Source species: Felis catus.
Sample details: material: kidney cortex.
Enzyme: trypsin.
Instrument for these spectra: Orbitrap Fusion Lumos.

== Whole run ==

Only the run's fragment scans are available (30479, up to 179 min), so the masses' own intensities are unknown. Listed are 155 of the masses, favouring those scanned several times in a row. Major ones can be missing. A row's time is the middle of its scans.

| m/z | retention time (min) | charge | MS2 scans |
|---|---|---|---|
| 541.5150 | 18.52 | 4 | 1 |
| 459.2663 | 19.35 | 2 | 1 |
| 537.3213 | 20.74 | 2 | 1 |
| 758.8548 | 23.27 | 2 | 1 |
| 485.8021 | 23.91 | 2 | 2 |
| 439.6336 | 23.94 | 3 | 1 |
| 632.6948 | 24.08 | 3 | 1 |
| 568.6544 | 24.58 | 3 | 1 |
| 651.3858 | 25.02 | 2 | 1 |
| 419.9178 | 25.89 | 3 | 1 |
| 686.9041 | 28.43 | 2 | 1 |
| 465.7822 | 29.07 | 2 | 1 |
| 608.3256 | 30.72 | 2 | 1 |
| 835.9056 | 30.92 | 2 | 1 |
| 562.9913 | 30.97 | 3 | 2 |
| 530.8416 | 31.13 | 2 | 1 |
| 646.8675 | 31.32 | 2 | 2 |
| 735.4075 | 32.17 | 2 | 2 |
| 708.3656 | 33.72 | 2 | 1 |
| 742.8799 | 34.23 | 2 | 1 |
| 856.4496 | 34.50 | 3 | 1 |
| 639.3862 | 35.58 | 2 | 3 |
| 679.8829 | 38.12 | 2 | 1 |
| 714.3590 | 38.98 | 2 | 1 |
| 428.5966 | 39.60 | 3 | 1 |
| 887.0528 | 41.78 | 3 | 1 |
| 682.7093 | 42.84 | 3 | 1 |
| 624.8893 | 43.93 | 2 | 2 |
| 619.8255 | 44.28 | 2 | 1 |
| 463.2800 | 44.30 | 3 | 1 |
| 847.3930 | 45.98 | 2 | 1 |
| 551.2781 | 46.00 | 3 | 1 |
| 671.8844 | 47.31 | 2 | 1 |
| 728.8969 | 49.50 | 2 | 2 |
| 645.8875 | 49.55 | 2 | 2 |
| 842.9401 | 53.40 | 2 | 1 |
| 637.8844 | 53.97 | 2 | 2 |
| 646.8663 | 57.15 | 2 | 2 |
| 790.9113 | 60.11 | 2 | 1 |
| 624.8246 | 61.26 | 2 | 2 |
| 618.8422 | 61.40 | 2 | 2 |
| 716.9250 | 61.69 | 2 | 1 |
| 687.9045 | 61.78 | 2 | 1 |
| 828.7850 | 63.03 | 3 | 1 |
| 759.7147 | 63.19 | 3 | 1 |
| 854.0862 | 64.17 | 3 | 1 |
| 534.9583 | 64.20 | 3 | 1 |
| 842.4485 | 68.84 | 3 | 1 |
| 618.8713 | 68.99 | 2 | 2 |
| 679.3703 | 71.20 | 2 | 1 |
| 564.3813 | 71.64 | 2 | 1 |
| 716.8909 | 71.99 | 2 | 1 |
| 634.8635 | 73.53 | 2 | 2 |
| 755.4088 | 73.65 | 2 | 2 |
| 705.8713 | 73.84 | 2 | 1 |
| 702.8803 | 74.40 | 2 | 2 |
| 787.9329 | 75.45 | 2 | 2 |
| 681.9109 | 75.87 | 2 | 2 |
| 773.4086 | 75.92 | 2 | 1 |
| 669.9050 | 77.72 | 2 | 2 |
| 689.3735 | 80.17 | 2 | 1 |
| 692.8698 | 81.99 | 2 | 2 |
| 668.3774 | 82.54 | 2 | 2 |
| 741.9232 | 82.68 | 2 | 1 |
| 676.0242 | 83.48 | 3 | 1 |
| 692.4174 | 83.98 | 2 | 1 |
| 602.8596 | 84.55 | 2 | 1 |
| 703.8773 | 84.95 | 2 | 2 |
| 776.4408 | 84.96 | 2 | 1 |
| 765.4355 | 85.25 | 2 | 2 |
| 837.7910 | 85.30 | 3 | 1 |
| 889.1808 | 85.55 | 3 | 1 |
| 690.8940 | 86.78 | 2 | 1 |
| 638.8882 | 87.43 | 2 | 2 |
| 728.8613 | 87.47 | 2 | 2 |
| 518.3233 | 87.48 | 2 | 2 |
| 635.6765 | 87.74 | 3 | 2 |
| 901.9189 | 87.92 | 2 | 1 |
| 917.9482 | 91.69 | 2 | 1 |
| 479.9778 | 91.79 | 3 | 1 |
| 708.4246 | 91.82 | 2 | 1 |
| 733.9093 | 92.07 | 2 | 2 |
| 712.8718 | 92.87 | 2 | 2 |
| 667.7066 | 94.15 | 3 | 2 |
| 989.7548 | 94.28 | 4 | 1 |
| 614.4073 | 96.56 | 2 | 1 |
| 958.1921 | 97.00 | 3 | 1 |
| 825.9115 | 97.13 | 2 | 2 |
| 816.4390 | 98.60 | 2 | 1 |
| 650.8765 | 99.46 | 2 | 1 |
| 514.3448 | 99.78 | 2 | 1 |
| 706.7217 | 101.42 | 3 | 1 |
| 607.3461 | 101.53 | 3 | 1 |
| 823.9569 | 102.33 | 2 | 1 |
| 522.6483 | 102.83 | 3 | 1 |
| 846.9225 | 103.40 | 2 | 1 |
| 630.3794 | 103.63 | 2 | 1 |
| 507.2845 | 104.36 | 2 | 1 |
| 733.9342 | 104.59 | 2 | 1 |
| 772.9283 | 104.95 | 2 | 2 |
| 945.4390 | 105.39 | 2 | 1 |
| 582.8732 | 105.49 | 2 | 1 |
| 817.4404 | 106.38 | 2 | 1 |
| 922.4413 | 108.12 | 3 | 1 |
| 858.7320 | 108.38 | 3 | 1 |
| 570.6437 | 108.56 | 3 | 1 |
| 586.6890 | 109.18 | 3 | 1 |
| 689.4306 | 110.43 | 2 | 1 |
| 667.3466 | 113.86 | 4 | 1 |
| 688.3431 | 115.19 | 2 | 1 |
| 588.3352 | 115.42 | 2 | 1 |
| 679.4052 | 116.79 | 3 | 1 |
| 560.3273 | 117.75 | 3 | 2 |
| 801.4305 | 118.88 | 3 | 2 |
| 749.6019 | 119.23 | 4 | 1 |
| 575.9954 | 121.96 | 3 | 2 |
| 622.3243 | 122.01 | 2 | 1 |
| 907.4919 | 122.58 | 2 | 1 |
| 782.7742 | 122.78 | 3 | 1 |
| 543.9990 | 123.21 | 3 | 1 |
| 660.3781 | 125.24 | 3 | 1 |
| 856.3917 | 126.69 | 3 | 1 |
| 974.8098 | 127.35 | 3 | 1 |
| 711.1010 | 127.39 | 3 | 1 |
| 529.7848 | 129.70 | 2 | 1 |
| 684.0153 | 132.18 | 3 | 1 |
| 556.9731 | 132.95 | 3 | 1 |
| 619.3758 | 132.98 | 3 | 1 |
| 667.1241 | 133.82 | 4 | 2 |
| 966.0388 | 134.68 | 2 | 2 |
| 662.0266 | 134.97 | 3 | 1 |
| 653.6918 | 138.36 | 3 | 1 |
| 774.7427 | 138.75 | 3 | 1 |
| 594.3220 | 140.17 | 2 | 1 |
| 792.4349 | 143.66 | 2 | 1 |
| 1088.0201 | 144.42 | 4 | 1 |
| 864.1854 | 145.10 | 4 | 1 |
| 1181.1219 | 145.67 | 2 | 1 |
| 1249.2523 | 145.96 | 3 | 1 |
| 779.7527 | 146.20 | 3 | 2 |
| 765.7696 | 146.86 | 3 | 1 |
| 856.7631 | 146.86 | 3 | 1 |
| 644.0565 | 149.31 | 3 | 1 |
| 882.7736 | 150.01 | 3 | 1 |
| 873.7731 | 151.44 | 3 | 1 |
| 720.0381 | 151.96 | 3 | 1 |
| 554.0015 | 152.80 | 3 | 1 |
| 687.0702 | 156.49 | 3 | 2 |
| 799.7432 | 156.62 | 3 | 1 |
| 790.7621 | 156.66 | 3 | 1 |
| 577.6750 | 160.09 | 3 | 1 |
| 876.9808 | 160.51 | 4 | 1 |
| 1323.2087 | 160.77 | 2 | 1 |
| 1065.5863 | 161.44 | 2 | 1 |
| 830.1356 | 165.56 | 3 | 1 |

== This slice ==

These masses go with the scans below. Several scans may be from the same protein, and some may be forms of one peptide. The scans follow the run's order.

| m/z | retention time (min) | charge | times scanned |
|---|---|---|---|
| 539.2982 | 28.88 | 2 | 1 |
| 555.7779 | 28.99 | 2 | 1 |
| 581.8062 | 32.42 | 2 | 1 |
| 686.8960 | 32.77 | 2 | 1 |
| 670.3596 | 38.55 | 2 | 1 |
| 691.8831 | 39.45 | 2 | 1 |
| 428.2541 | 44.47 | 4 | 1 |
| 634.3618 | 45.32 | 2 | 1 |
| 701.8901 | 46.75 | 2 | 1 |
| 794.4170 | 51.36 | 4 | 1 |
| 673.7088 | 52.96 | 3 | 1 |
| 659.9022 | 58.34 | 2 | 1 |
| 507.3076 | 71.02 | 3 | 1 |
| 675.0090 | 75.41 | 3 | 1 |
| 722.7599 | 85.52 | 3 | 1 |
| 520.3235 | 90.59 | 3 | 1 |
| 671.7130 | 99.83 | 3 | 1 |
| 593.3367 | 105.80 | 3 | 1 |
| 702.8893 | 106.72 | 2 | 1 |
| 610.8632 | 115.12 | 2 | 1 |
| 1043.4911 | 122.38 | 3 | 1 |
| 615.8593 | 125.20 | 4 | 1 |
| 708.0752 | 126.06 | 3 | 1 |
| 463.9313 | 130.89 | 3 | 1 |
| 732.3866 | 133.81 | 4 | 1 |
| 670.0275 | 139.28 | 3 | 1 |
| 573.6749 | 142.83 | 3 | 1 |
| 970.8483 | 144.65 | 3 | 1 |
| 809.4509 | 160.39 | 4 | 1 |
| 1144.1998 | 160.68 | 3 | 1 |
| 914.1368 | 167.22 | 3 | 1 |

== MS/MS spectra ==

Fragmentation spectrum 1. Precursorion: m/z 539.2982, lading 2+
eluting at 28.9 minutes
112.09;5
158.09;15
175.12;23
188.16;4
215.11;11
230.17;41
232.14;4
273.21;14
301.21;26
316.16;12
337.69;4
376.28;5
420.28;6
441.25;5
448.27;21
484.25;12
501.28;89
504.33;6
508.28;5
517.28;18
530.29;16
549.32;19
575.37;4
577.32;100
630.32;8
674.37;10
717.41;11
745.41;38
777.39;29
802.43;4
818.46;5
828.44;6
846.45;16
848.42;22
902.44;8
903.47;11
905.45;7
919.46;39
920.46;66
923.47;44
ID: (+229.16)-AFEPATGR
Assignment confidence: 99%
Matched peaks: [(175.12, "y1 +R"), (232.14, "y2 +G"), (501.28, "y5 +PAT"), (630.32, "y6 +E"), (777.39, "y7 +F"), (301.21, "b1 +(+229.16)-A"), (448.27, "b2 +F"), (577.32, "b3 +E"), (674.37, "b4 +P"), (745.41, "b5 +A"), (846.45, "b6 +T"), (903.47, "b7 +G"), (158.09, "y1-17"), (215.11, "y2-17"), (316.16, "y3-17"), (484.25, "y5-17"), (828.44, "b6-18"), (273.21, "a1"), (420.28, "a2"), (549.32, "a3"), (717.41, "a5"), (818.46, "a6"), (530.29, "precursor-18^2+"), (112.09, "immonium R-17"), (230.17, "intact tag")]

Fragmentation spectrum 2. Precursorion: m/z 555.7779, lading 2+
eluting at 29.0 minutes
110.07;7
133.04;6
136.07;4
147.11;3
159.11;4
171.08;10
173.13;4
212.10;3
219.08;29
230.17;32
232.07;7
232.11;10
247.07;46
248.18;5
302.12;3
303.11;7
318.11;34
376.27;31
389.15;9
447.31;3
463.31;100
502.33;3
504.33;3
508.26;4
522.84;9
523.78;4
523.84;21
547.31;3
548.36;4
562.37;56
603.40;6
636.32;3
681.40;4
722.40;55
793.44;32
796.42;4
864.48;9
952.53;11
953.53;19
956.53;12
ID: DMAAC(+57.02)VSK(+229.16)
Assignment confidence: 99%
Matched peaks: [(376.27, "y1 +K(+229.16)"), (463.31, "y2 +S"), (562.37, "y3 +V"), (722.40, "y4 +C(+57.02)"), (793.44, "y5 +A"), (864.48, "y6 +A"), (247.07, "b2 +DM"), (318.11, "b3 +A"), (389.15, "b4 +A"), (219.08, "a2"), (232.07, "internal AC(+57.02)"), (303.11, "internal AAC(+57.02)"), (133.04, "immonium C(cam)"), (230.17, "intact tag")]

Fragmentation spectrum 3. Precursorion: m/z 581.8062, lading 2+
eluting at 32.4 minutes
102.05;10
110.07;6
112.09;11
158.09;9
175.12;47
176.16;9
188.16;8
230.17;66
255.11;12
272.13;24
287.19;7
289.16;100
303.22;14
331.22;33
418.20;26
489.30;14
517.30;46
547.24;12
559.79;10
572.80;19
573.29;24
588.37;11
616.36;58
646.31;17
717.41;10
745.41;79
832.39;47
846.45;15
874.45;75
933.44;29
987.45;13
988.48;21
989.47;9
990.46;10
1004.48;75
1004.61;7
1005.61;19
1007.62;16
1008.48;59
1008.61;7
ID: (+229.16)-TWVEENR
Assignment confidence: 99%
Matched peaks: [(175.12, "y1 +R"), (289.16, "y2 +N"), (418.20, "y3 +E"), (547.24, "y4 +E"), (646.31, "y5 +V"), (832.39, "y6 +W"), (331.22, "b1 +(+229.16)-T"), (517.30, "b2 +W"), (616.36, "b3 +V"), (745.41, "b4 +E"), (874.45, "b5 +E"), (158.09, "y1-17"), (272.13, "y2-17"), (303.22, "a1"), (489.30, "a2"), (588.37, "a3"), (717.41, "a4"), (846.45, "a5"), (572.80, "precursor-18^2+"), (573.29, "precursor-17^2+"), (102.05, "immonium E"), (112.09, "immonium R-17"), (230.17, "intact tag")]

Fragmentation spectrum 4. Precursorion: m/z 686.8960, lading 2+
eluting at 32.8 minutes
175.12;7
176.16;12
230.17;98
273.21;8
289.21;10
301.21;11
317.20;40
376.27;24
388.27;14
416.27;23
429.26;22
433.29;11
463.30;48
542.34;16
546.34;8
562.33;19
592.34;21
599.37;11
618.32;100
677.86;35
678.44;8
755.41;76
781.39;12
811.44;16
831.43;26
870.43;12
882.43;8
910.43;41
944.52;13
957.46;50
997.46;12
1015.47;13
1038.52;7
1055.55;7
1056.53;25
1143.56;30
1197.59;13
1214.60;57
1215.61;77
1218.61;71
ID: (+229.16)-AQLGPDEGK(+229.16)
Assignment confidence: 99%
Matched peaks: [(376.27, "y1 +K(+229.16)"), (433.29, "y2 +G"), (562.33, "y3 +E"), (831.43, "y6 +GPD"), (944.52, "y7 +L"), (301.21, "b1 +(+229.16)-A"), (429.26, "b2 +Q"), (542.34, "b3 +L"), (599.37, "b4 +G"), (811.44, "b6 +PD"), (416.27, "y2-17"), (1055.55, "y8-17"), (273.21, "a1"), (230.17, "intact tag")]
Probably co-isolated: (+229.16)-SVSDYESK(+229.16)/2 at m/z 686.87, with y2 463.30, y3 592.34, b4 618.32, y4 755.41, b5 781.39, y5 870.43, b6 910.43, y6 957.46, b7 997.46, y7 1056.53

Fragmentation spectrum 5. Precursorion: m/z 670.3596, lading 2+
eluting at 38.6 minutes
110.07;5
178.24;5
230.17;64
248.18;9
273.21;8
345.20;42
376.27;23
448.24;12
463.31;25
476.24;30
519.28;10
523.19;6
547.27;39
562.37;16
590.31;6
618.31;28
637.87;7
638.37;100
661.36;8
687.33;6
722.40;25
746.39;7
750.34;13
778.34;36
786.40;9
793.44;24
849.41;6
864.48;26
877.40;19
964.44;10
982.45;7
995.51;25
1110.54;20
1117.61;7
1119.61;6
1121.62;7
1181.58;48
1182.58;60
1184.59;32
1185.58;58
Against scan 2, this peptide measures about 229.16 Da heavier. The peaks in common include scan 2's y1, y2, y3, y4, y5 and y6. Moved by the same mass: scan 2's b2 to 476.24, b3 to 547.27, b4 to 618.31.
ID: (+229.16)-DMAAC(+57.02)VSK(+229.16)
Assignment confidence: 99%
Matched peaks: [(376.27, "y1 +K(+229.16)"), (463.31, "y2 +S"), (562.37, "y3 +V"), (722.40, "y4 +C(+57.02)"), (793.44, "y5 +A"), (864.48, "y6 +A"), (995.51, "y7 +M"), (345.20, "b1 +(+229.16)-D"), (476.24, "b2 +M"), (547.27, "b3 +A"), (618.31, "b4 +A"), (778.34, "b5 +C(+57.02)"), (877.40, "b6 +V"), (964.44, "b7 +S"), (448.24, "a2"), (519.28, "a3"), (590.31, "a4"), (750.34, "a5"), (849.41, "a6"), (661.36, "precursor-18^2+"), (230.17, "intact tag")]

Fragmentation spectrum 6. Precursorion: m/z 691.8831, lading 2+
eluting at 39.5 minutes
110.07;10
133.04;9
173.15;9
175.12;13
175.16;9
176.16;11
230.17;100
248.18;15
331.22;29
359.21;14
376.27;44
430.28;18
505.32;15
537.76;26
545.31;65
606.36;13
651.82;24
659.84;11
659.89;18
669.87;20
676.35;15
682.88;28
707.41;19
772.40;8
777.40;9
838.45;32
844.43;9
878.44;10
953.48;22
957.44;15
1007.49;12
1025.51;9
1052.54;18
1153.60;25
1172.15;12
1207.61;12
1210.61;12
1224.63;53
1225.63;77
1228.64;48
ID: (+229.16)-TVDMTTEK(+229.16)
Assignment confidence: 99%
Matched peaks: [(376.27, "y1 +K(+229.16)"), (505.32, "y2 +E"), (606.36, "y3 +T"), (707.41, "y4 +T"), (838.45, "y5 +M"), (953.48, "y6 +D"), (1052.54, "y7 +V"), (331.22, "b1 +(+229.16)-T"), (430.28, "b2 +V"), (545.31, "b3 +D"), (676.35, "b4 +M"), (777.40, "b5 +T"), (878.44, "b6 +T"), (1007.49, "b7 +E"), (682.88, "precursor-18^2+"), (230.17, "intact tag")]

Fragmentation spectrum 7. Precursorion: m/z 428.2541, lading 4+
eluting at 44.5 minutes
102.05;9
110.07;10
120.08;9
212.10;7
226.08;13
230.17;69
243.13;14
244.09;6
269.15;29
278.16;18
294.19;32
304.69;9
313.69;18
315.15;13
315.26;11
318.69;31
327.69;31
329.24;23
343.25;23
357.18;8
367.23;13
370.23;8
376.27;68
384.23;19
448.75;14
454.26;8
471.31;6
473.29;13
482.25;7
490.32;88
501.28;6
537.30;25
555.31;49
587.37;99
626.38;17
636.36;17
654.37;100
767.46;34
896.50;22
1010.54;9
ID: (+229.16)-HSTVLENLPNK(+229.16)
Assignment confidence: 99%
Matched peaks: [(376.27, "y1 +K(+229.16)"), (490.32, "y2 +N"), (587.37, "y3 +P"), (294.19, "y3^2+"), (367.23, "b1 +(+229.16)-H"), (454.26, "b2 +S"), (555.31, "b3 +T"), (278.16, "b3^2+"), (654.37, "b4 +V"), (327.69, "b4^2+"), (767.46, "b5 +L"), (384.23, "b5^2+"), (896.50, "b6 +E"), (448.75, "b6^2+"), (1010.54, "b7 +N"), (473.29, "y2-17"), (537.30, "b3-18"), (269.15, "b3-18^2+"), (636.36, "b4-18"), (318.69, "b4-18^2+"), (626.38, "a4"), (212.10, "internal PN"), (226.08, "internal EN-18"), (243.13, "internal LE"), (244.09, "internal EN"), (357.18, "internal LEN"), (102.05, "immonium E"), (110.07, "immonium H"), (230.17, "intact tag")]

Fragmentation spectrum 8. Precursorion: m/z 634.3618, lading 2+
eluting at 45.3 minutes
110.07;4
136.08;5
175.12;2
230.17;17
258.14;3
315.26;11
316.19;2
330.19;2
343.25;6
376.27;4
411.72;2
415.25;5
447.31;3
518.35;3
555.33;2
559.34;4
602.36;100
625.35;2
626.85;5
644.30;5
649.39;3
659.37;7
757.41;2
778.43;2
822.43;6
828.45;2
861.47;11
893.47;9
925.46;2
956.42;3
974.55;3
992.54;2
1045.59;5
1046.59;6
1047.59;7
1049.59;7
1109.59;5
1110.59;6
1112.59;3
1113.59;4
ID: (+229.16)-IM(+15.99)EMAAK(+229.16)
Assignment confidence: 90%
Matched peaks: [(376.27, "y1 +K(+229.16)"), (447.31, "y2 +A"), (518.35, "y3 +A"), (649.39, "y4 +M"), (778.43, "y5 +E"), (925.46, "y6 +M(+15.99)"), (343.25, "b1 +(+229.16)-I"), (861.47, "y6-64"), (555.33, "b3-64"), (757.41, "b5-64"), (828.45, "b6-64"), (315.26, "a1"), (602.36, "precursor-64^2+"), (625.35, "precursor-18^2+"), (230.17, "intact tag")]

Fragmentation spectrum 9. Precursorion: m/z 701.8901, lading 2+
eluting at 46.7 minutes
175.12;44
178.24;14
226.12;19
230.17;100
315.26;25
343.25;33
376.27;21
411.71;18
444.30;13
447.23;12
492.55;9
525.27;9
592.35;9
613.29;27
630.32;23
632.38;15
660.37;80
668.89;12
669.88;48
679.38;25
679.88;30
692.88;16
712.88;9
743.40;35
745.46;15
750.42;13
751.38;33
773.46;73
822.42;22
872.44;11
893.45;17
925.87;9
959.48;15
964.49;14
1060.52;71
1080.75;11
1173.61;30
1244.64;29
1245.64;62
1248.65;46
ID: (+229.16)-ITSEIPQTER
Assignment confidence: 99%
Matched peaks: [(175.12, "y1 +R"), (630.32, "y5"), (743.40, "y6 +I"), (872.44, "y7 +E"), (959.48, "y8 +S"), (1060.52, "y9 +T"), (343.25, "b1 +(+229.16)-I"), (444.30, "b2 +T"), (660.37, "b4 +SE"), (773.46, "b5 +I"), (613.29, "y5-17"), (315.26, "a1"), (632.38, "a4"), (745.46, "a5"), (692.88, "precursor-18^2+"), (226.12, "internal PQ"), (230.17, "intact tag")]

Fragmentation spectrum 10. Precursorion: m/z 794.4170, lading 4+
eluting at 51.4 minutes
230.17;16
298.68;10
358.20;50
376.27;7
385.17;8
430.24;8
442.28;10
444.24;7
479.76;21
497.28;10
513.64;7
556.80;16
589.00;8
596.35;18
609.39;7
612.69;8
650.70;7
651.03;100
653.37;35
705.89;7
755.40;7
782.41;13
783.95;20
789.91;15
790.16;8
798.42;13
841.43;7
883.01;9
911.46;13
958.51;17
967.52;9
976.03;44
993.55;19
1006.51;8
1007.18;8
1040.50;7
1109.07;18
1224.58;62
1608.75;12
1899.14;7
ID: (+229.16)-DRVDATAPGPK(+229.16)PTADPSEEEGPGPLGR
Assignment confidence: 99%
Matched peaks: [(442.28, "y4"), (596.35, "y6 +PG"), (298.68, "y6^2+"), (653.37, "y7 +G"), (782.41, "y8 +E"), (911.46, "y9 +E"), (1040.50, "y10 +E"), (1224.58, "y12 +PS"), (1608.75, "y16"), (1109.07, "y20^2+"), (358.20, "b4^2+"), (444.24, "b6^2+ +AT"), (958.51, "b7 +A"), (479.76, "b7^2+"), (556.80, "b9^2+ +PG"), (783.95, "b11^2+ +PK(+229.16)"), (883.01, "b13^2+ +PT"), (589.00, "b13^3+"), (612.69, "b14^3+ +A"), (976.03, "b15^2+ +D"), (651.03, "b15^3+"), (755.40, "b18^3+ +PSE"), (798.42, "b19^3+ +E"), (841.43, "b20^3+ +E"), (967.52, "b15-17^2+"), (789.91, "precursor-18^4+"), (790.16, "precursor-17^4+"), (385.17, "internal PTAD"), (609.39, "internal PGPK(+229.16)"), (230.17, "intact tag")]

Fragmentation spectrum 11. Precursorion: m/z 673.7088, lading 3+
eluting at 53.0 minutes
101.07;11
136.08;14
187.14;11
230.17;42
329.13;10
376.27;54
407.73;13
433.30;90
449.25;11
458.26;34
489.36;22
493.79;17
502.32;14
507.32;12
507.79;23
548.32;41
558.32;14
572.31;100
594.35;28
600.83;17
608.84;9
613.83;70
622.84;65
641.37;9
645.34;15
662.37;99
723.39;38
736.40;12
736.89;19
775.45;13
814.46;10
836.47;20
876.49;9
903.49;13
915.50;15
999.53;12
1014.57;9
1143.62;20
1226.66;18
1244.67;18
ID: (+229.16)-RDEIATVETINN(+0.98)GK(+229.16)
Assignment confidence: 99%
Matched peaks: [(376.27, "y1 +K(+229.16)"), (433.30, "y2 +G"), (548.32, "y3 +N(+0.98)"), (662.37, "y4 +N"), (775.45, "y5 +I"), (876.49, "y6 +T"), (814.46, "b5"), (407.73, "b5^2+"), (915.50, "b6 +T"), (458.26, "b6^2+"), (1014.57, "b7 +V"), (507.79, "b7^2+"), (1143.62, "b8 +E"), (572.31, "b8^2+"), (1244.67, "b9 +T"), (622.84, "b9^2+"), (736.40, "b11^2+ +IN"), (645.34, "y4-17"), (449.25, "b6-18^2+"), (1226.66, "b9-18"), (613.83, "b9-18^2+"), (230.17, "intact tag")]

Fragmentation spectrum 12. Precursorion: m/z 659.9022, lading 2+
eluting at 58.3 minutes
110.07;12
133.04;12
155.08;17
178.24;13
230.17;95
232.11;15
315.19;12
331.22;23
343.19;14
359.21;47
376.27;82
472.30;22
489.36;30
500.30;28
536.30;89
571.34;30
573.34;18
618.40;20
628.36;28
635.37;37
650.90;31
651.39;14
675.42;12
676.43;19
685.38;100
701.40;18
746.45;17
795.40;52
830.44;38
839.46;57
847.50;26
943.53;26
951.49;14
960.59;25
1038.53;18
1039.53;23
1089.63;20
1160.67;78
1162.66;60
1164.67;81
ID: (+229.16)-ELTQELK(+229.16)
Assignment confidence: 99%
Matched peaks: [(376.27, "y1 +K(+229.16)"), (489.36, "y2 +L"), (618.40, "y3 +E"), (746.45, "y4 +Q"), (847.50, "y5 +T"), (960.59, "y6 +L"), (359.21, "b1 +(+229.16)-E"), (472.30, "b2 +L"), (573.34, "b3 +T"), (701.40, "b4 +Q"), (830.44, "b5 +E"), (943.53, "b6 +L"), (331.22, "a1"), (650.90, "precursor-18^2+"), (651.39, "precursor-17^2+"), (343.19, "internal LTQ"), (230.17, "intact tag")]

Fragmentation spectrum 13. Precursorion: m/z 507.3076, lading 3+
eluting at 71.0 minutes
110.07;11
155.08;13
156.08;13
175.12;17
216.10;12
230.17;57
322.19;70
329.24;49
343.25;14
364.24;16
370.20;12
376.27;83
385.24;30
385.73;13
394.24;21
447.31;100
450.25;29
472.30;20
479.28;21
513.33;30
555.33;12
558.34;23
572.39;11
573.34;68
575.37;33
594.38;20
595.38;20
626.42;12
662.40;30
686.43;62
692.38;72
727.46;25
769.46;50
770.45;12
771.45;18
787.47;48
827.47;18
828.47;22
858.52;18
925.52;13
ID: (+229.16)-LETLTASQAK(+229.16)
Assignment confidence: 99%
Matched peaks: [(376.27, "y1 +K(+229.16)"), (447.31, "y2 +A"), (575.37, "y3 +Q"), (662.40, "y4 +S"), (343.25, "b1 +(+229.16)-L"), (472.30, "b2 +E"), (573.34, "b3 +T"), (686.43, "b4 +L"), (787.47, "b5 +T"), (558.34, "y3-17"), (555.33, "b3-18"), (769.46, "b5-18"), (216.10, "internal SQ"), (230.17, "intact tag")]

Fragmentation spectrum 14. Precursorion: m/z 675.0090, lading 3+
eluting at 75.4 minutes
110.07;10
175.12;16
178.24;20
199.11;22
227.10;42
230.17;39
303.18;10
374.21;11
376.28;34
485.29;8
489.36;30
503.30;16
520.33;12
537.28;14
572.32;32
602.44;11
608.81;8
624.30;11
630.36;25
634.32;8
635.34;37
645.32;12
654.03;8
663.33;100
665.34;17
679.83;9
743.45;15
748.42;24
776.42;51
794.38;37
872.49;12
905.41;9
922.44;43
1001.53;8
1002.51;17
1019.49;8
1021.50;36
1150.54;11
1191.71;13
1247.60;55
ID: (+229.16)-VSSC(+57.02)IPEVQEQYAQR
Assignment confidence: 99%
Matched peaks: [(175.12, "y1 +R"), (303.18, "y2 +Q"), (374.21, "y3 +A"), (537.28, "y4 +Y"), (665.34, "y5 +Q"), (794.38, "y6 +E"), (922.44, "y7 +Q"), (1021.50, "y8 +V"), (1150.54, "y9 +E"), (1247.60, "y10 +P"), (624.30, "y10^2+"), (503.30, "b3 +(+229.16)-VSS"), (663.33, "b4 +C(+57.02)"), (776.42, "b5 +I"), (1002.51, "b7 +PE"), (905.41, "y7-17"), (485.29, "b3-18"), (645.32, "b4-18"), (635.34, "a4"), (748.42, "a5"), (199.11, "internal PE-28"), (227.10, "internal PE"), (230.17, "intact tag")]

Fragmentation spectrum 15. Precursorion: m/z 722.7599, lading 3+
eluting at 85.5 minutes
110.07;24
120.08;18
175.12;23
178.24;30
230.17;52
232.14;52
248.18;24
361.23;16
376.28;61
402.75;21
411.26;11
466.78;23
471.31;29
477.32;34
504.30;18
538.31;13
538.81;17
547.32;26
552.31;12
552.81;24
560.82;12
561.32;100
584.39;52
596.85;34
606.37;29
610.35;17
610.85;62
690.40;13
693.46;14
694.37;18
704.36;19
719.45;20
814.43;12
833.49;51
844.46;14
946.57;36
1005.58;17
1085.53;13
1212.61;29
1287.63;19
ID: (+229.16)-QILHTQGNVINLETK(+229.16)
Assignment confidence: 99%
Matched peaks: [(376.28, "y1 +K(+229.16)"), (477.32, "y2 +T"), (606.37, "y3 +E"), (719.45, "y4 +L"), (833.49, "y5 +N"), (946.57, "y6 +I"), (471.31, "b2 +(+229.16)-QI"), (584.39, "b3 +L"), (361.23, "b4^2+ +H"), (504.30, "b7^2+ +TQG"), (561.32, "b8^2+ +N"), (610.85, "b9^2+ +V"), (402.75, "b5-18^2+"), (466.78, "b6-18^2+"), (552.31, "b8-18^2+"), (552.81, "b8-17^2+"), (110.07, "immonium H"), (230.17, "intact tag")]

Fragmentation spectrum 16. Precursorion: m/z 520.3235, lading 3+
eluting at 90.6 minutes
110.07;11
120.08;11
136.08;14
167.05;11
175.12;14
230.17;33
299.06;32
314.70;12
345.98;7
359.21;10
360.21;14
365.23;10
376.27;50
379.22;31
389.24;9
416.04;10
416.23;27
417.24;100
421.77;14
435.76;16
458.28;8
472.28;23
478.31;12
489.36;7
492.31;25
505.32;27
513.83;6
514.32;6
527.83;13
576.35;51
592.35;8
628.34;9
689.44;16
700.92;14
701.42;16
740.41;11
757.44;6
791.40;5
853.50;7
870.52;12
ID: (+229.16)-RIEELLAEK(+229.16)
Assignment confidence: 99%
Matched peaks: [(376.27, "y1 +K(+229.16)"), (505.32, "y2 +E"), (576.35, "y3 +A"), (689.44, "y4 +L"), (314.70, "b3^2+ +(+229.16)-RIE"), (757.44, "b4 +E"), (379.22, "b4^2+"), (870.52, "b5 +L"), (435.76, "b5^2+"), (492.31, "b6^2+ +L"), (527.83, "b7^2+ +A"), (592.35, "b8^2+ +E"), (740.41, "b4-17"), (853.50, "b5-17"), (514.32, "precursor-18^3+"), (230.17, "intact tag")]

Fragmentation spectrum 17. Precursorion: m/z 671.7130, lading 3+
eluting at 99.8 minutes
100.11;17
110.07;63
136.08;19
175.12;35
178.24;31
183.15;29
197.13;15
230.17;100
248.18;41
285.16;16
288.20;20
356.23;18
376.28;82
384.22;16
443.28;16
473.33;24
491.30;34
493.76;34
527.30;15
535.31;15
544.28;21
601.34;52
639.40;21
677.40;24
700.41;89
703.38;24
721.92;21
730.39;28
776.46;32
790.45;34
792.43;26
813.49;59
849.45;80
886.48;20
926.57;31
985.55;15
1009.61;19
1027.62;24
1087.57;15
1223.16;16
ID: (+229.16)-EEIVLLTHGDSVDK(+229.16)
Assignment confidence: 99%
Matched peaks: [(376.28, "y1 +K(+229.16)"), (491.30, "y2 +D"), (677.40, "y4 +SV"), (792.43, "y5 +D"), (849.45, "y6 +G"), (493.76, "y7^2+ +H"), (544.28, "y8^2+ +T"), (601.34, "b3 +(+229.16)-EEI"), (700.41, "b4 +V"), (813.49, "b5 +L"), (926.57, "b6 +L"), (1027.62, "b7 +T"), (1009.61, "b7-18"), (703.38, "b11-18^2+"), (110.07, "immonium H"), (230.17, "intact tag")]

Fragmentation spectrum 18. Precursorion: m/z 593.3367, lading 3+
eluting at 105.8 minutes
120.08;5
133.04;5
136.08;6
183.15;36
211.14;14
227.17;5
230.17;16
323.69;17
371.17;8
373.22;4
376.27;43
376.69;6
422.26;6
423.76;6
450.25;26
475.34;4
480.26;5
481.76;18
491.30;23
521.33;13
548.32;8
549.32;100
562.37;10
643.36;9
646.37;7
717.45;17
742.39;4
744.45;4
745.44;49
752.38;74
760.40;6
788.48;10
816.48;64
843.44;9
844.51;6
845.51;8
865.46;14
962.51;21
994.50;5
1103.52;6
ID: (+229.16)-GYVPVAPIC(+57.02)TDK(+229.16)
Assignment confidence: 99%
Matched peaks: [(376.27, "y1 +K(+229.16)"), (491.30, "y2 +D"), (752.38, "y4 +C(+57.02)T"), (376.69, "y4^2+"), (865.46, "y5 +I"), (962.51, "y6 +P"), (481.76, "y6^2+"), (450.25, "b2 +(+229.16)-GY"), (549.32, "b3 +V"), (646.37, "b4 +P"), (745.44, "b5 +V"), (816.48, "b6 +A"), (422.26, "a2"), (521.33, "a3"), (717.45, "a5"), (788.48, "a6"), (183.15, "internal PI-28"), (211.14, "internal PI"), (371.17, "internal PIC(+57.02)"), (133.04, "immonium C(cam)"), (136.08, "immonium Y"), (230.17, "intact tag")]

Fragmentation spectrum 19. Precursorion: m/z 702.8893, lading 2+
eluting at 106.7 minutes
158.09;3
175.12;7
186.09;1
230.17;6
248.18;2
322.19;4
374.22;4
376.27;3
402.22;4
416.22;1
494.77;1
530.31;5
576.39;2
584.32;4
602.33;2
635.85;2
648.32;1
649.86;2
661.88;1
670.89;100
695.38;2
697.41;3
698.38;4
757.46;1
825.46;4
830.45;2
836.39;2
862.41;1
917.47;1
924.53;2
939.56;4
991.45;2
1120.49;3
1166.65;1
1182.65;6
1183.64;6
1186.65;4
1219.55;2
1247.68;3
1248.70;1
ID: (+229.16)-GDM(+15.99)VLQVLER
Assignment confidence: 90%
Matched peaks: [(175.12, "y1 +R"), (757.46, "y6"), (402.22, "b2 +(+229.16)-GD"), (648.32, "b4 +M(+15.99)V"), (158.09, "y1-17"), (939.56, "y8-64"), (584.32, "b4-64"), (697.41, "b5-64"), (825.46, "b6-64"), (924.53, "b7-64"), (374.22, "a2"), (670.89, "precursor-64^2+"), (230.17, "intact tag")]

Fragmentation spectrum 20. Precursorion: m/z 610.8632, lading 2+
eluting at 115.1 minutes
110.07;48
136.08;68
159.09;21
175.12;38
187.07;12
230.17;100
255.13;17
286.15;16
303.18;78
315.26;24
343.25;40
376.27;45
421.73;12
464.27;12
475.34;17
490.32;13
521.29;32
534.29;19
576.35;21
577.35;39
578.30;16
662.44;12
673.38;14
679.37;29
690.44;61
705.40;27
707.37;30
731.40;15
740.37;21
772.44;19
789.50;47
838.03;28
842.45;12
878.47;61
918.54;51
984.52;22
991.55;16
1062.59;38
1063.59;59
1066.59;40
ID: (+229.16)-IFSIVEQR
Assignment confidence: 99%
Matched peaks: [(175.12, "y1 +R"), (303.18, "y2 +Q"), (731.40, "y6"), (878.47, "y7 +F"), (343.25, "b1 +(+229.16)-I"), (490.32, "b2 +F"), (577.35, "b3 +S"), (690.44, "b4 +I"), (789.50, "b5 +V"), (918.54, "b6 +E"), (286.15, "y2-17"), (315.26, "a1"), (662.44, "a4"), (230.17, "intact tag")]

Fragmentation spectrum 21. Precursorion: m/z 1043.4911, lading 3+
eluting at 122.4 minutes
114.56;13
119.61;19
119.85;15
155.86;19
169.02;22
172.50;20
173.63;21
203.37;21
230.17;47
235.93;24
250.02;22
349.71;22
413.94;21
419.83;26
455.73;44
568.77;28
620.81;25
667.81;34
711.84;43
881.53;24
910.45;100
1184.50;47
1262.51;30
ID: (+229.16)-EAHDLDPESQAALFLGQQEGDRSEEQ
Assignment confidence: 60%
Matched peaks: [(1262.51, "y11"), (910.45, "b6"), (455.73, "b6^2+"), (568.77, "b8^2+ +PE"), (711.84, "b11^2+ +SQA"), (667.81, "b10-17^2+"), (230.17, "intact tag")]

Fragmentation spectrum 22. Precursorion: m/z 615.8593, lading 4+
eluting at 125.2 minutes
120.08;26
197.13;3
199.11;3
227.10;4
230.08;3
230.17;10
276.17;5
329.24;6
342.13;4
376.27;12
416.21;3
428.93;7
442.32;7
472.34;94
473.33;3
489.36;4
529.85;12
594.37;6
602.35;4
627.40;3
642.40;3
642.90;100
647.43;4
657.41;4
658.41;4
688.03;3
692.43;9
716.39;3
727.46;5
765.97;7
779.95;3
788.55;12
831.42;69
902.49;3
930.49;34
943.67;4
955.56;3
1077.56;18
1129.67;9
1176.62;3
ID: (+229.16)-VLC(+57.02)GGDVFVPEDPK(+229.16)LK(+229.16)
Assignment confidence: 99%
Matched peaks: [(376.27, "y1 +K(+229.16)"), (489.36, "y2 +L"), (943.67, "y4 +PK(+229.16)"), (472.34, "y4^2+"), (529.85, "y5^2+ +D"), (594.37, "y6^2+ +E"), (642.90, "y7^2+ +P"), (428.93, "y7^3+"), (692.43, "y8^2+ +V"), (765.97, "y9^2+ +F"), (329.24, "b1 +(+229.16)-V"), (442.32, "b2 +L"), (602.35, "b3 +C(+57.02)"), (716.39, "b5 +GG"), (831.42, "b6 +D"), (930.49, "b7 +V"), (1077.56, "b8 +F"), (1176.62, "b9 +V"), (902.49, "a7"), (197.13, "internal VP"), (199.11, "internal PE-28"), (227.10, "internal PE"), (230.08, "internal GGD"), (342.13, "internal PED"), (120.08, "immonium F"), (230.17, "intact tag")]

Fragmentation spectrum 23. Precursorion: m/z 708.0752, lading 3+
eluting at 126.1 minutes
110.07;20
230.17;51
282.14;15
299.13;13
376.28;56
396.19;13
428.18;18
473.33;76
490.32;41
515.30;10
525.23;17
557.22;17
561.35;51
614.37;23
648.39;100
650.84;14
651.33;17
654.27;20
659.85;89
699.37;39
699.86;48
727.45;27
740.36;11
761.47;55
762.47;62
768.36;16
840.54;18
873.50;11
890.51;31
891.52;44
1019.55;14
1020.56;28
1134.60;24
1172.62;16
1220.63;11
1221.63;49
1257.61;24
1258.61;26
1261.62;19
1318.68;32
ID: (+229.16)-ADVVLLC(+57.02)GDLNLHPK(+229.16)
Assignment confidence: 99%
Matched peaks: [(376.28, "y1 +K(+229.16)"), (473.33, "y2 +P"), (515.30, "b3 +(+229.16)-ADV"), (614.37, "b4 +V"), (727.45, "b5 +L"), (840.54, "b6 +L"), (1172.62, "b9 +C(+57.02)GD"), (110.07, "immonium H"), (230.17, "intact tag")]

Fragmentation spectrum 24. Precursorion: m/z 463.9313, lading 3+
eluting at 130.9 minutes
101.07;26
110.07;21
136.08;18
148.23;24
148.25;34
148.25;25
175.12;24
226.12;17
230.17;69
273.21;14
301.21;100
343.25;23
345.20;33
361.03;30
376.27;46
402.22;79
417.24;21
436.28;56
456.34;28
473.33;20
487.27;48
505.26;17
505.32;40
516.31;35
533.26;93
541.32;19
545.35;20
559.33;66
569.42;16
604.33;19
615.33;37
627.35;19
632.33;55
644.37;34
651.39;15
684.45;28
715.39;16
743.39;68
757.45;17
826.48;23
ID: (+229.16)-GDMVLQVLER at M+1
Assignment confidence: 99%
Matched peaks: [(175.12, "y1 +R"), (417.24, "y3 +LE"), (516.31, "y4 +V"), (644.37, "y5 +Q"), (757.45, "y6 +L"), (402.22, "b2 +(+229.16)-GD"), (533.26, "b3 +M"), (632.33, "b4 +V"), (627.35, "y5-17"), (505.26, "a3"), (604.33, "a4"), (101.07, "immonium Q"), (230.17, "intact tag")]

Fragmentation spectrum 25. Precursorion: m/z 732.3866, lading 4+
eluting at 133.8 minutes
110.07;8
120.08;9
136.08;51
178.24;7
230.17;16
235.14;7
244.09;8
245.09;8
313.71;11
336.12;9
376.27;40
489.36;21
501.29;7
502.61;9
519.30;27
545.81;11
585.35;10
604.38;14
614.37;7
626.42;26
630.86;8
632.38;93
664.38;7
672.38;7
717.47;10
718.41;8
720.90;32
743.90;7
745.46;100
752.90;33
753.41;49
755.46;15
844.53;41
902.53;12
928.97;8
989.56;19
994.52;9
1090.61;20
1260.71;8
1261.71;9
ID: (+229.16)-TSTLIVYGDQDPM(+15.99)GLTSFEHLK(+229.16)
Assignment confidence: 99%
Matched peaks: [(376.27, "y1 +K(+229.16)"), (489.36, "y2 +L"), (626.42, "y3 +H"), (313.71, "y3^2+"), (755.46, "y4 +E"), (902.53, "y5 +F"), (989.56, "y6 +S"), (1090.61, "y7 +T"), (545.81, "y7^2+"), (1260.71, "y9 +GL"), (630.86, "y9^2+"), (752.90, "y11^2+ +PM(+15.99)"), (519.30, "b3 +(+229.16)-TST"), (632.38, "b4 +L"), (745.46, "b5 +I"), (844.53, "b6 +V"), (720.90, "y11-64^2+"), (743.90, "y11-18^2+"), (501.29, "b3-18"), (614.37, "b4-18"), (604.38, "a4"), (717.47, "a5"), (244.09, "internal DQ"), (245.09, "internal PM(+15.99)"), (336.12, "internal YGD"), (110.07, "immonium H"), (120.08, "immonium F"), (136.08, "immonium Y"), (230.17, "intact tag"), (753.41, "y11^2+ iso1"), (1261.71, "y9 iso1")]

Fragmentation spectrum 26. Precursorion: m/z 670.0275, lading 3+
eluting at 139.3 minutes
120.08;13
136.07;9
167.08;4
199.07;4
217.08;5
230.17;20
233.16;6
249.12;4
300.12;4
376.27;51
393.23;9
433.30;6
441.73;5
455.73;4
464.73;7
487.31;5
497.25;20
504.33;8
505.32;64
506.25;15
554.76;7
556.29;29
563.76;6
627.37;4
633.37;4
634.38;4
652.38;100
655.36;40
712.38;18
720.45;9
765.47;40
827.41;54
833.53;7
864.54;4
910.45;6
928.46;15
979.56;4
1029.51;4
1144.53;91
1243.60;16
ID: (+229.16)-YYVGDTTDVLFEK(+229.16)
Assignment confidence: 99%
Matched peaks: [(376.27, "y1 +K(+229.16)"), (505.32, "y2 +E"), (652.38, "y3 +F"), (765.47, "y4 +L"), (864.54, "y5 +V"), (979.56, "y6 +D"), (393.23, "b1 +(+229.16)-Y"), (556.29, "b2 +Y"), (655.36, "b3 +V"), (712.38, "b4 +G"), (827.41, "b5 +D"), (928.46, "b6 +T"), (1029.51, "b7 +T"), (1144.53, "b8 +D"), (1243.60, "b9 +V"), (487.31, "y2-18"), (634.38, "y3-18"), (910.45, "b6-18"), (627.37, "a3"), (199.07, "internal DT-18"), (217.08, "internal DT"), (120.08, "immonium F"), (136.07, "immonium Y"), (230.17, "intact tag")]

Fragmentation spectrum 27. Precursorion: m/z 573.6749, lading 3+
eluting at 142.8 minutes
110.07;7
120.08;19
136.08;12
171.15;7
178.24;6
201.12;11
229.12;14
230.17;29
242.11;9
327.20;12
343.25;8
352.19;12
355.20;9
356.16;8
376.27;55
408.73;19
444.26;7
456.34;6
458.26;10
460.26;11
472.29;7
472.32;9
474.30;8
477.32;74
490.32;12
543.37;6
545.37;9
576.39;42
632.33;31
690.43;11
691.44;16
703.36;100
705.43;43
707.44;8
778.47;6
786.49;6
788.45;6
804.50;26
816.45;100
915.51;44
ID: (+229.16)-AAMEALVVEVTK(+229.16)
Assignment confidence: 99%
Matched peaks: [(376.27, "y1 +K(+229.16)"), (477.32, "y2 +T"), (576.39, "y3 +V"), (705.43, "y4 +E"), (804.50, "y5 +V"), (632.33, "b4"), (703.36, "b5 +A"), (816.45, "b6 +L"), (915.51, "b7 +V"), (786.49, "y5-18"), (788.45, "a6"), (201.12, "internal VT"), (229.12, "internal VE"), (230.17, "intact tag")]

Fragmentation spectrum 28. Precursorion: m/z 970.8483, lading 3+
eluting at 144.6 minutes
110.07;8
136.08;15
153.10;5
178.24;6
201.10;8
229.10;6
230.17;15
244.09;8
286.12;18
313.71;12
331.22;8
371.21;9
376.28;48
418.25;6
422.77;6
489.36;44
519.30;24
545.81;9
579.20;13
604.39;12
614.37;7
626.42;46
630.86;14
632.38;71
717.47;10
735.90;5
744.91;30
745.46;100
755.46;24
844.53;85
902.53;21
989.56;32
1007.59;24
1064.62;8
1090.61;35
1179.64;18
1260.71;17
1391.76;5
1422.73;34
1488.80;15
Compared with scan 25, this peptide measures about 15.99 Da lighter. The peaks in common include that scan's y3^2+, y4, y5, y6, y7, y7^2+, y9 and y9^2+. Shifted by that mass, divided by the ion's charge: that scan's y11^2+ to 744.91.
ID: (+229.16)-TSTLIVYGDQDPMGLTSFEHLK(+229.16)
Assignment confidence: 99%
Matched peaks: [(376.28, "y1 +K(+229.16)"), (489.36, "y2 +L"), (626.42, "y3 +H"), (313.71, "y3^2+"), (755.46, "y4 +E"), (902.53, "y5 +F"), (989.56, "y6 +S"), (1090.61, "y7 +T"), (545.81, "y7^2+"), (1260.71, "y9 +GL"), (630.86, "y9^2+"), (1391.76, "y10 +M"), (1488.80, "y11 +P"), (744.91, "y11^2+"), (331.22, "b1 +(+229.16)-T"), (418.25, "b2 +S"), (519.30, "b3 +T"), (632.38, "b4 +L"), (745.46, "b5 +I"), (844.53, "b6 +V"), (1007.59, "b7 +Y"), (1064.62, "b8 +G"), (1179.64, "b9 +D"), (1422.73, "b11 +QD"), (735.90, "y11-18^2+"), (614.37, "b4-18"), (604.39, "a4"), (717.47, "a5"), (201.10, "internal PM-28"), (229.10, "internal PM"), (244.09, "internal DQ"), (286.12, "internal PMG"), (110.07, "immonium H"), (136.08, "immonium Y"), (230.17, "intact tag")]

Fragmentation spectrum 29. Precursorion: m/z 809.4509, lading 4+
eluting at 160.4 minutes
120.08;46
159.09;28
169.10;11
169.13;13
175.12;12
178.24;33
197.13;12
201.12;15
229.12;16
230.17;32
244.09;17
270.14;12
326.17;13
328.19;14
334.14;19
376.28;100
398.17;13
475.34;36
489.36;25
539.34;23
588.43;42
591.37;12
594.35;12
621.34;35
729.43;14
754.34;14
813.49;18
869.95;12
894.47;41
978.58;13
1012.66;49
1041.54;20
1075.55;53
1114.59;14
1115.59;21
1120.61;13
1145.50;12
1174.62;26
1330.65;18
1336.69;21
ID: (+229.16)-TFITSDFMTGIPATPGNEIPVEVVLK(+229.16)
Assignment confidence: 90%
Matched peaks: [(376.28, "y1 +K(+229.16)"), (489.36, "y2 +L"), (588.43, "y3 +V"), (1012.66, "y7"), (591.37, "b3 +(+229.16)-TFI"), (894.47, "b6 +TSD"), (1041.54, "b7 +F"), (1330.65, "b10 +MTG"), (270.14, "internal PAT"), (326.17, "internal PVE"), (328.19, "internal VEV"), (398.17, "internal PGNE"), (120.08, "immonium F"), (230.17, "intact tag")]

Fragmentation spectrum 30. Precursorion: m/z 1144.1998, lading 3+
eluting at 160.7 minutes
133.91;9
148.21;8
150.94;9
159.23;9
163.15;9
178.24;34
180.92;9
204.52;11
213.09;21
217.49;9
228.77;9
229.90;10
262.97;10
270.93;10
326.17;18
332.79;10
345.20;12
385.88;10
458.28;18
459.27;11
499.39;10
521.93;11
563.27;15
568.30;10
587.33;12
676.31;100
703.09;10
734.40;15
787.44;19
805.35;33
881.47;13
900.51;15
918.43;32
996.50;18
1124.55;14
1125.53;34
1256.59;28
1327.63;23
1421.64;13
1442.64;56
ID: (+229.16)-TQQFFDEMADPDLLEESSSLLEPSEMGR
Assignment confidence: 90%
Matched peaks: [(676.31, "y6"), (805.35, "y7 +E"), (918.43, "y8 +L"), (1421.64, "y13"), (459.27, "b2 +(+229.16)-TQ"), (587.33, "b3 +Q"), (734.40, "b4 +F"), (881.47, "b5 +F"), (996.50, "b6 +D"), (1125.53, "b7 +E"), (1256.59, "b8 +M"), (1327.63, "b9 +A"), (1442.64, "b10 +D"), (213.09, "internal DP"), (326.17, "internal PDL"), (568.30, "internal PDLLE")]

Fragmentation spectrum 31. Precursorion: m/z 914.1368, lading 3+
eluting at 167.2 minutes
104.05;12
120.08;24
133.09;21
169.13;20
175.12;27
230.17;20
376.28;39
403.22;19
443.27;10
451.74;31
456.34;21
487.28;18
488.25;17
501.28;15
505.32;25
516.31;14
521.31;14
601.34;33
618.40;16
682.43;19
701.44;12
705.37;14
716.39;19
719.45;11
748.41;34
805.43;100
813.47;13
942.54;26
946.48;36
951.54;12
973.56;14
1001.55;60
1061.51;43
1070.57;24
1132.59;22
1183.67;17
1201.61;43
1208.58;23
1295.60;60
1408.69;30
ID: (+229.16)-EEIFGPVMSILSFDTEAEVLER
Assignment confidence: 99%
Matched peaks: [(175.12, "y1 +R"), (516.31, "y4 +VLE"), (716.39, "y6 +AE"), (946.48, "y8 +TE"), (1061.51, "y9 +D"), (1208.58, "y10 +F"), (1295.60, "y11 +S"), (1408.69, "y12 +L"), (488.25, "b2 +(+229.16)-EE"), (601.34, "b3 +I"), (748.41, "b4 +F"), (805.43, "b5 +G"), (1001.55, "b7 +PV"), (1132.59, "b8 +M"), (1201.61, "b9-18"), (973.56, "a7"), (104.05, "immonium M"), (120.08, "immonium F"), (230.17, "intact tag")]

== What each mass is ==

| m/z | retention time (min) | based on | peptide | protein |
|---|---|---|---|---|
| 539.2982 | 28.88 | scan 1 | (+229.16)-AFEPATGR | ALDH9A1 |
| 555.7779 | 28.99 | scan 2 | DMAAC(+57.02)VSK(+229.16) | Serotransferrin (A0ABI7XZV6) |
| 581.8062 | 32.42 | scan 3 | (+229.16)-TWVEENR | HAAO |
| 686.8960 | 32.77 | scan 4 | (+229.16)-AQLGPDEGK(+229.16) | HARS1 |
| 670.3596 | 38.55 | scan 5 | (+229.16)-DMAAC(+57.02)VSK(+229.16) | Serotransferrin (A0ABI7XZV6) |
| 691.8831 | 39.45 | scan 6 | (+229.16)-TVDMTTEK(+229.16) | SARNP |
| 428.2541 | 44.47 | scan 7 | (+229.16)-HSTVLENLPNK(+229.16) | Serotransferrin (A0ABI7XZV6) |
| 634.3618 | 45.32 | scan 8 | (+229.16)-IM(+15.99)EMAAK(+229.16) | ALDH9A1 |
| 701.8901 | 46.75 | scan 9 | (+229.16)-ITSEIPQTER | SARNP |
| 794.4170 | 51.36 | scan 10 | (+229.16)-DRVDATAPGPK(+229.16)PTADPSEEEGPGPLGR | WH2 domain-containing protein (A0ABI7XFK7) |
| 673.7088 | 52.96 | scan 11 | (+229.16)-RDEIATVETINN(+0.98)GK(+229.16) | ALDH9A1 |
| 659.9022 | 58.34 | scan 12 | (+229.16)-ELTQELK(+229.16) | Lipocalin/cytosolic fatty-acid binding domain-containing protein (A0ABI7YJ76) |
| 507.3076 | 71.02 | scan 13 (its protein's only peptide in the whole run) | (+229.16)-LETLTASQAK(+229.16) | ACBD5 (rests on one peptide) |
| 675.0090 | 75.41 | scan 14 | (+229.16)-VSSC(+57.02)IPEVQEQYAQR | WH2 domain-containing protein (A0ABI7XFK7) |
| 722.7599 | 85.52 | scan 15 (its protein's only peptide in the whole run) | (+229.16)-QILHTQGNVINLETK(+229.16) | SLC15A2 (rests on one peptide) |
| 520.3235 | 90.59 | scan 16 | (+229.16)-RIEELLAEK(+229.16) | UBA3 |
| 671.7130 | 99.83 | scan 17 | (+229.16)-EEIVLLTHGDSVDK(+229.16) | GMPS |
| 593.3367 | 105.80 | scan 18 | (+229.16)-GYVPVAPIC(+57.02)TDK(+229.16) | ABHD14B |
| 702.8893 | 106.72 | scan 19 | (+229.16)-GDM(+15.99)VLQVLER | HAAO |
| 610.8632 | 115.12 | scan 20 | (+229.16)-IFSIVEQR | HARS1 |
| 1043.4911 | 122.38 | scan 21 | (+229.16)-EAHDLDPESQAALFLGQQEGDRSEEQ (uncertain) | SMPD2, if the peptide is right |
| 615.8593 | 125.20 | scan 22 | (+229.16)-VLC(+57.02)GGDVFVPEDPK(+229.16)LK(+229.16) | ALDH9A1 |
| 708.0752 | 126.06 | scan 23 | (+229.16)-ADVVLLC(+57.02)GDLNLHPK(+229.16) | SMPD2 |
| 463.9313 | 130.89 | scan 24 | (+229.16)-GDMVLQVLER at M+1 | HAAO |
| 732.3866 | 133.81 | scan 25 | (+229.16)-TSTLIVYGDQDPM(+15.99)GLTSFEHLK(+229.16) | ABHD14B |
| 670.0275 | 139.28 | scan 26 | (+229.16)-YYVGDTTDVLFEK(+229.16) | HAAO |
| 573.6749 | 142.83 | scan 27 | (+229.16)-AAMEALVVEVTK(+229.16) | DHX9 |
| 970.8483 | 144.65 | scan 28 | (+229.16)-TSTLIVYGDQDPMGLTSFEHLK(+229.16) | ABHD14B |
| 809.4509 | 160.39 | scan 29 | (+229.16)-TFITSDFMTGIPATPGNEIPVEVVLK(+229.16) | GMPS |
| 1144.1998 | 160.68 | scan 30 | (+229.16)-TQQFFDEMADPDLLEESSSLLEPSEMGR | ATP6V0A1 |
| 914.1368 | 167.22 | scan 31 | (+229.16)-EEIFGPVMSILSFDTEAEVLER | ALDH9A1 |

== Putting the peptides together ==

- Scans 1, 8, 11, 22 and 31: 5 peptides of Aldehyde dehydrogenase domain-containing protein (ALDH9A1, A0ABI7W1M2). These scans cover residues 55-62, 112-125, 264-270, 377-392 and 414-435 of its 518 residues.
- Scans 2, 5 and 7: 2 peptides of Serotransferrin (TF, A0ABI7XZV6). These scans cover residues 231-241 and 621-628 of its 708 residues.
- Scans 3, 19, 24 and 26: 3 peptides of 3-hydroxyanthranilate 3,4-dioxygenase (HAAO, A0ABI7XLV2). These scans cover residues 9-15, 60-69 and 118-130 of its 261 residues.
- Scans 4 and 20: 2 peptides of Histidine--tRNA ligase, cytoplasmic (HARS1, A0ABI8AAL7). These scans cover residues 43-51 and 389-396 of its 509 residues.
- Scans 6 and 9: 2 peptides of SAP domain-containing protein (SARNP, A0ABI7ZEJ0). These scans cover residues 81-88 and 93-102 of its 202 residues.
- Scans 10 and 14: 2 peptides of WH2 domain-containing protein (A0ABI7XFK7). These scans cover residues 108-122 and 284-310 of its 484 residues.
- Scans 17 and 29: 2 peptides of GMP synthase (glutamine-hydrolyzing) (GMPS, A0ABI7WN16). These scans cover residues 250-263 and 743-768 of its 797 residues.
- Scans 18, 25 and 28: 2 peptides of Putative protein-lysine deacylase ABHD14B (ABHD14B, A0ABI8A1N4). These scans cover residues 130-141 and 152-173 of its 196 residues.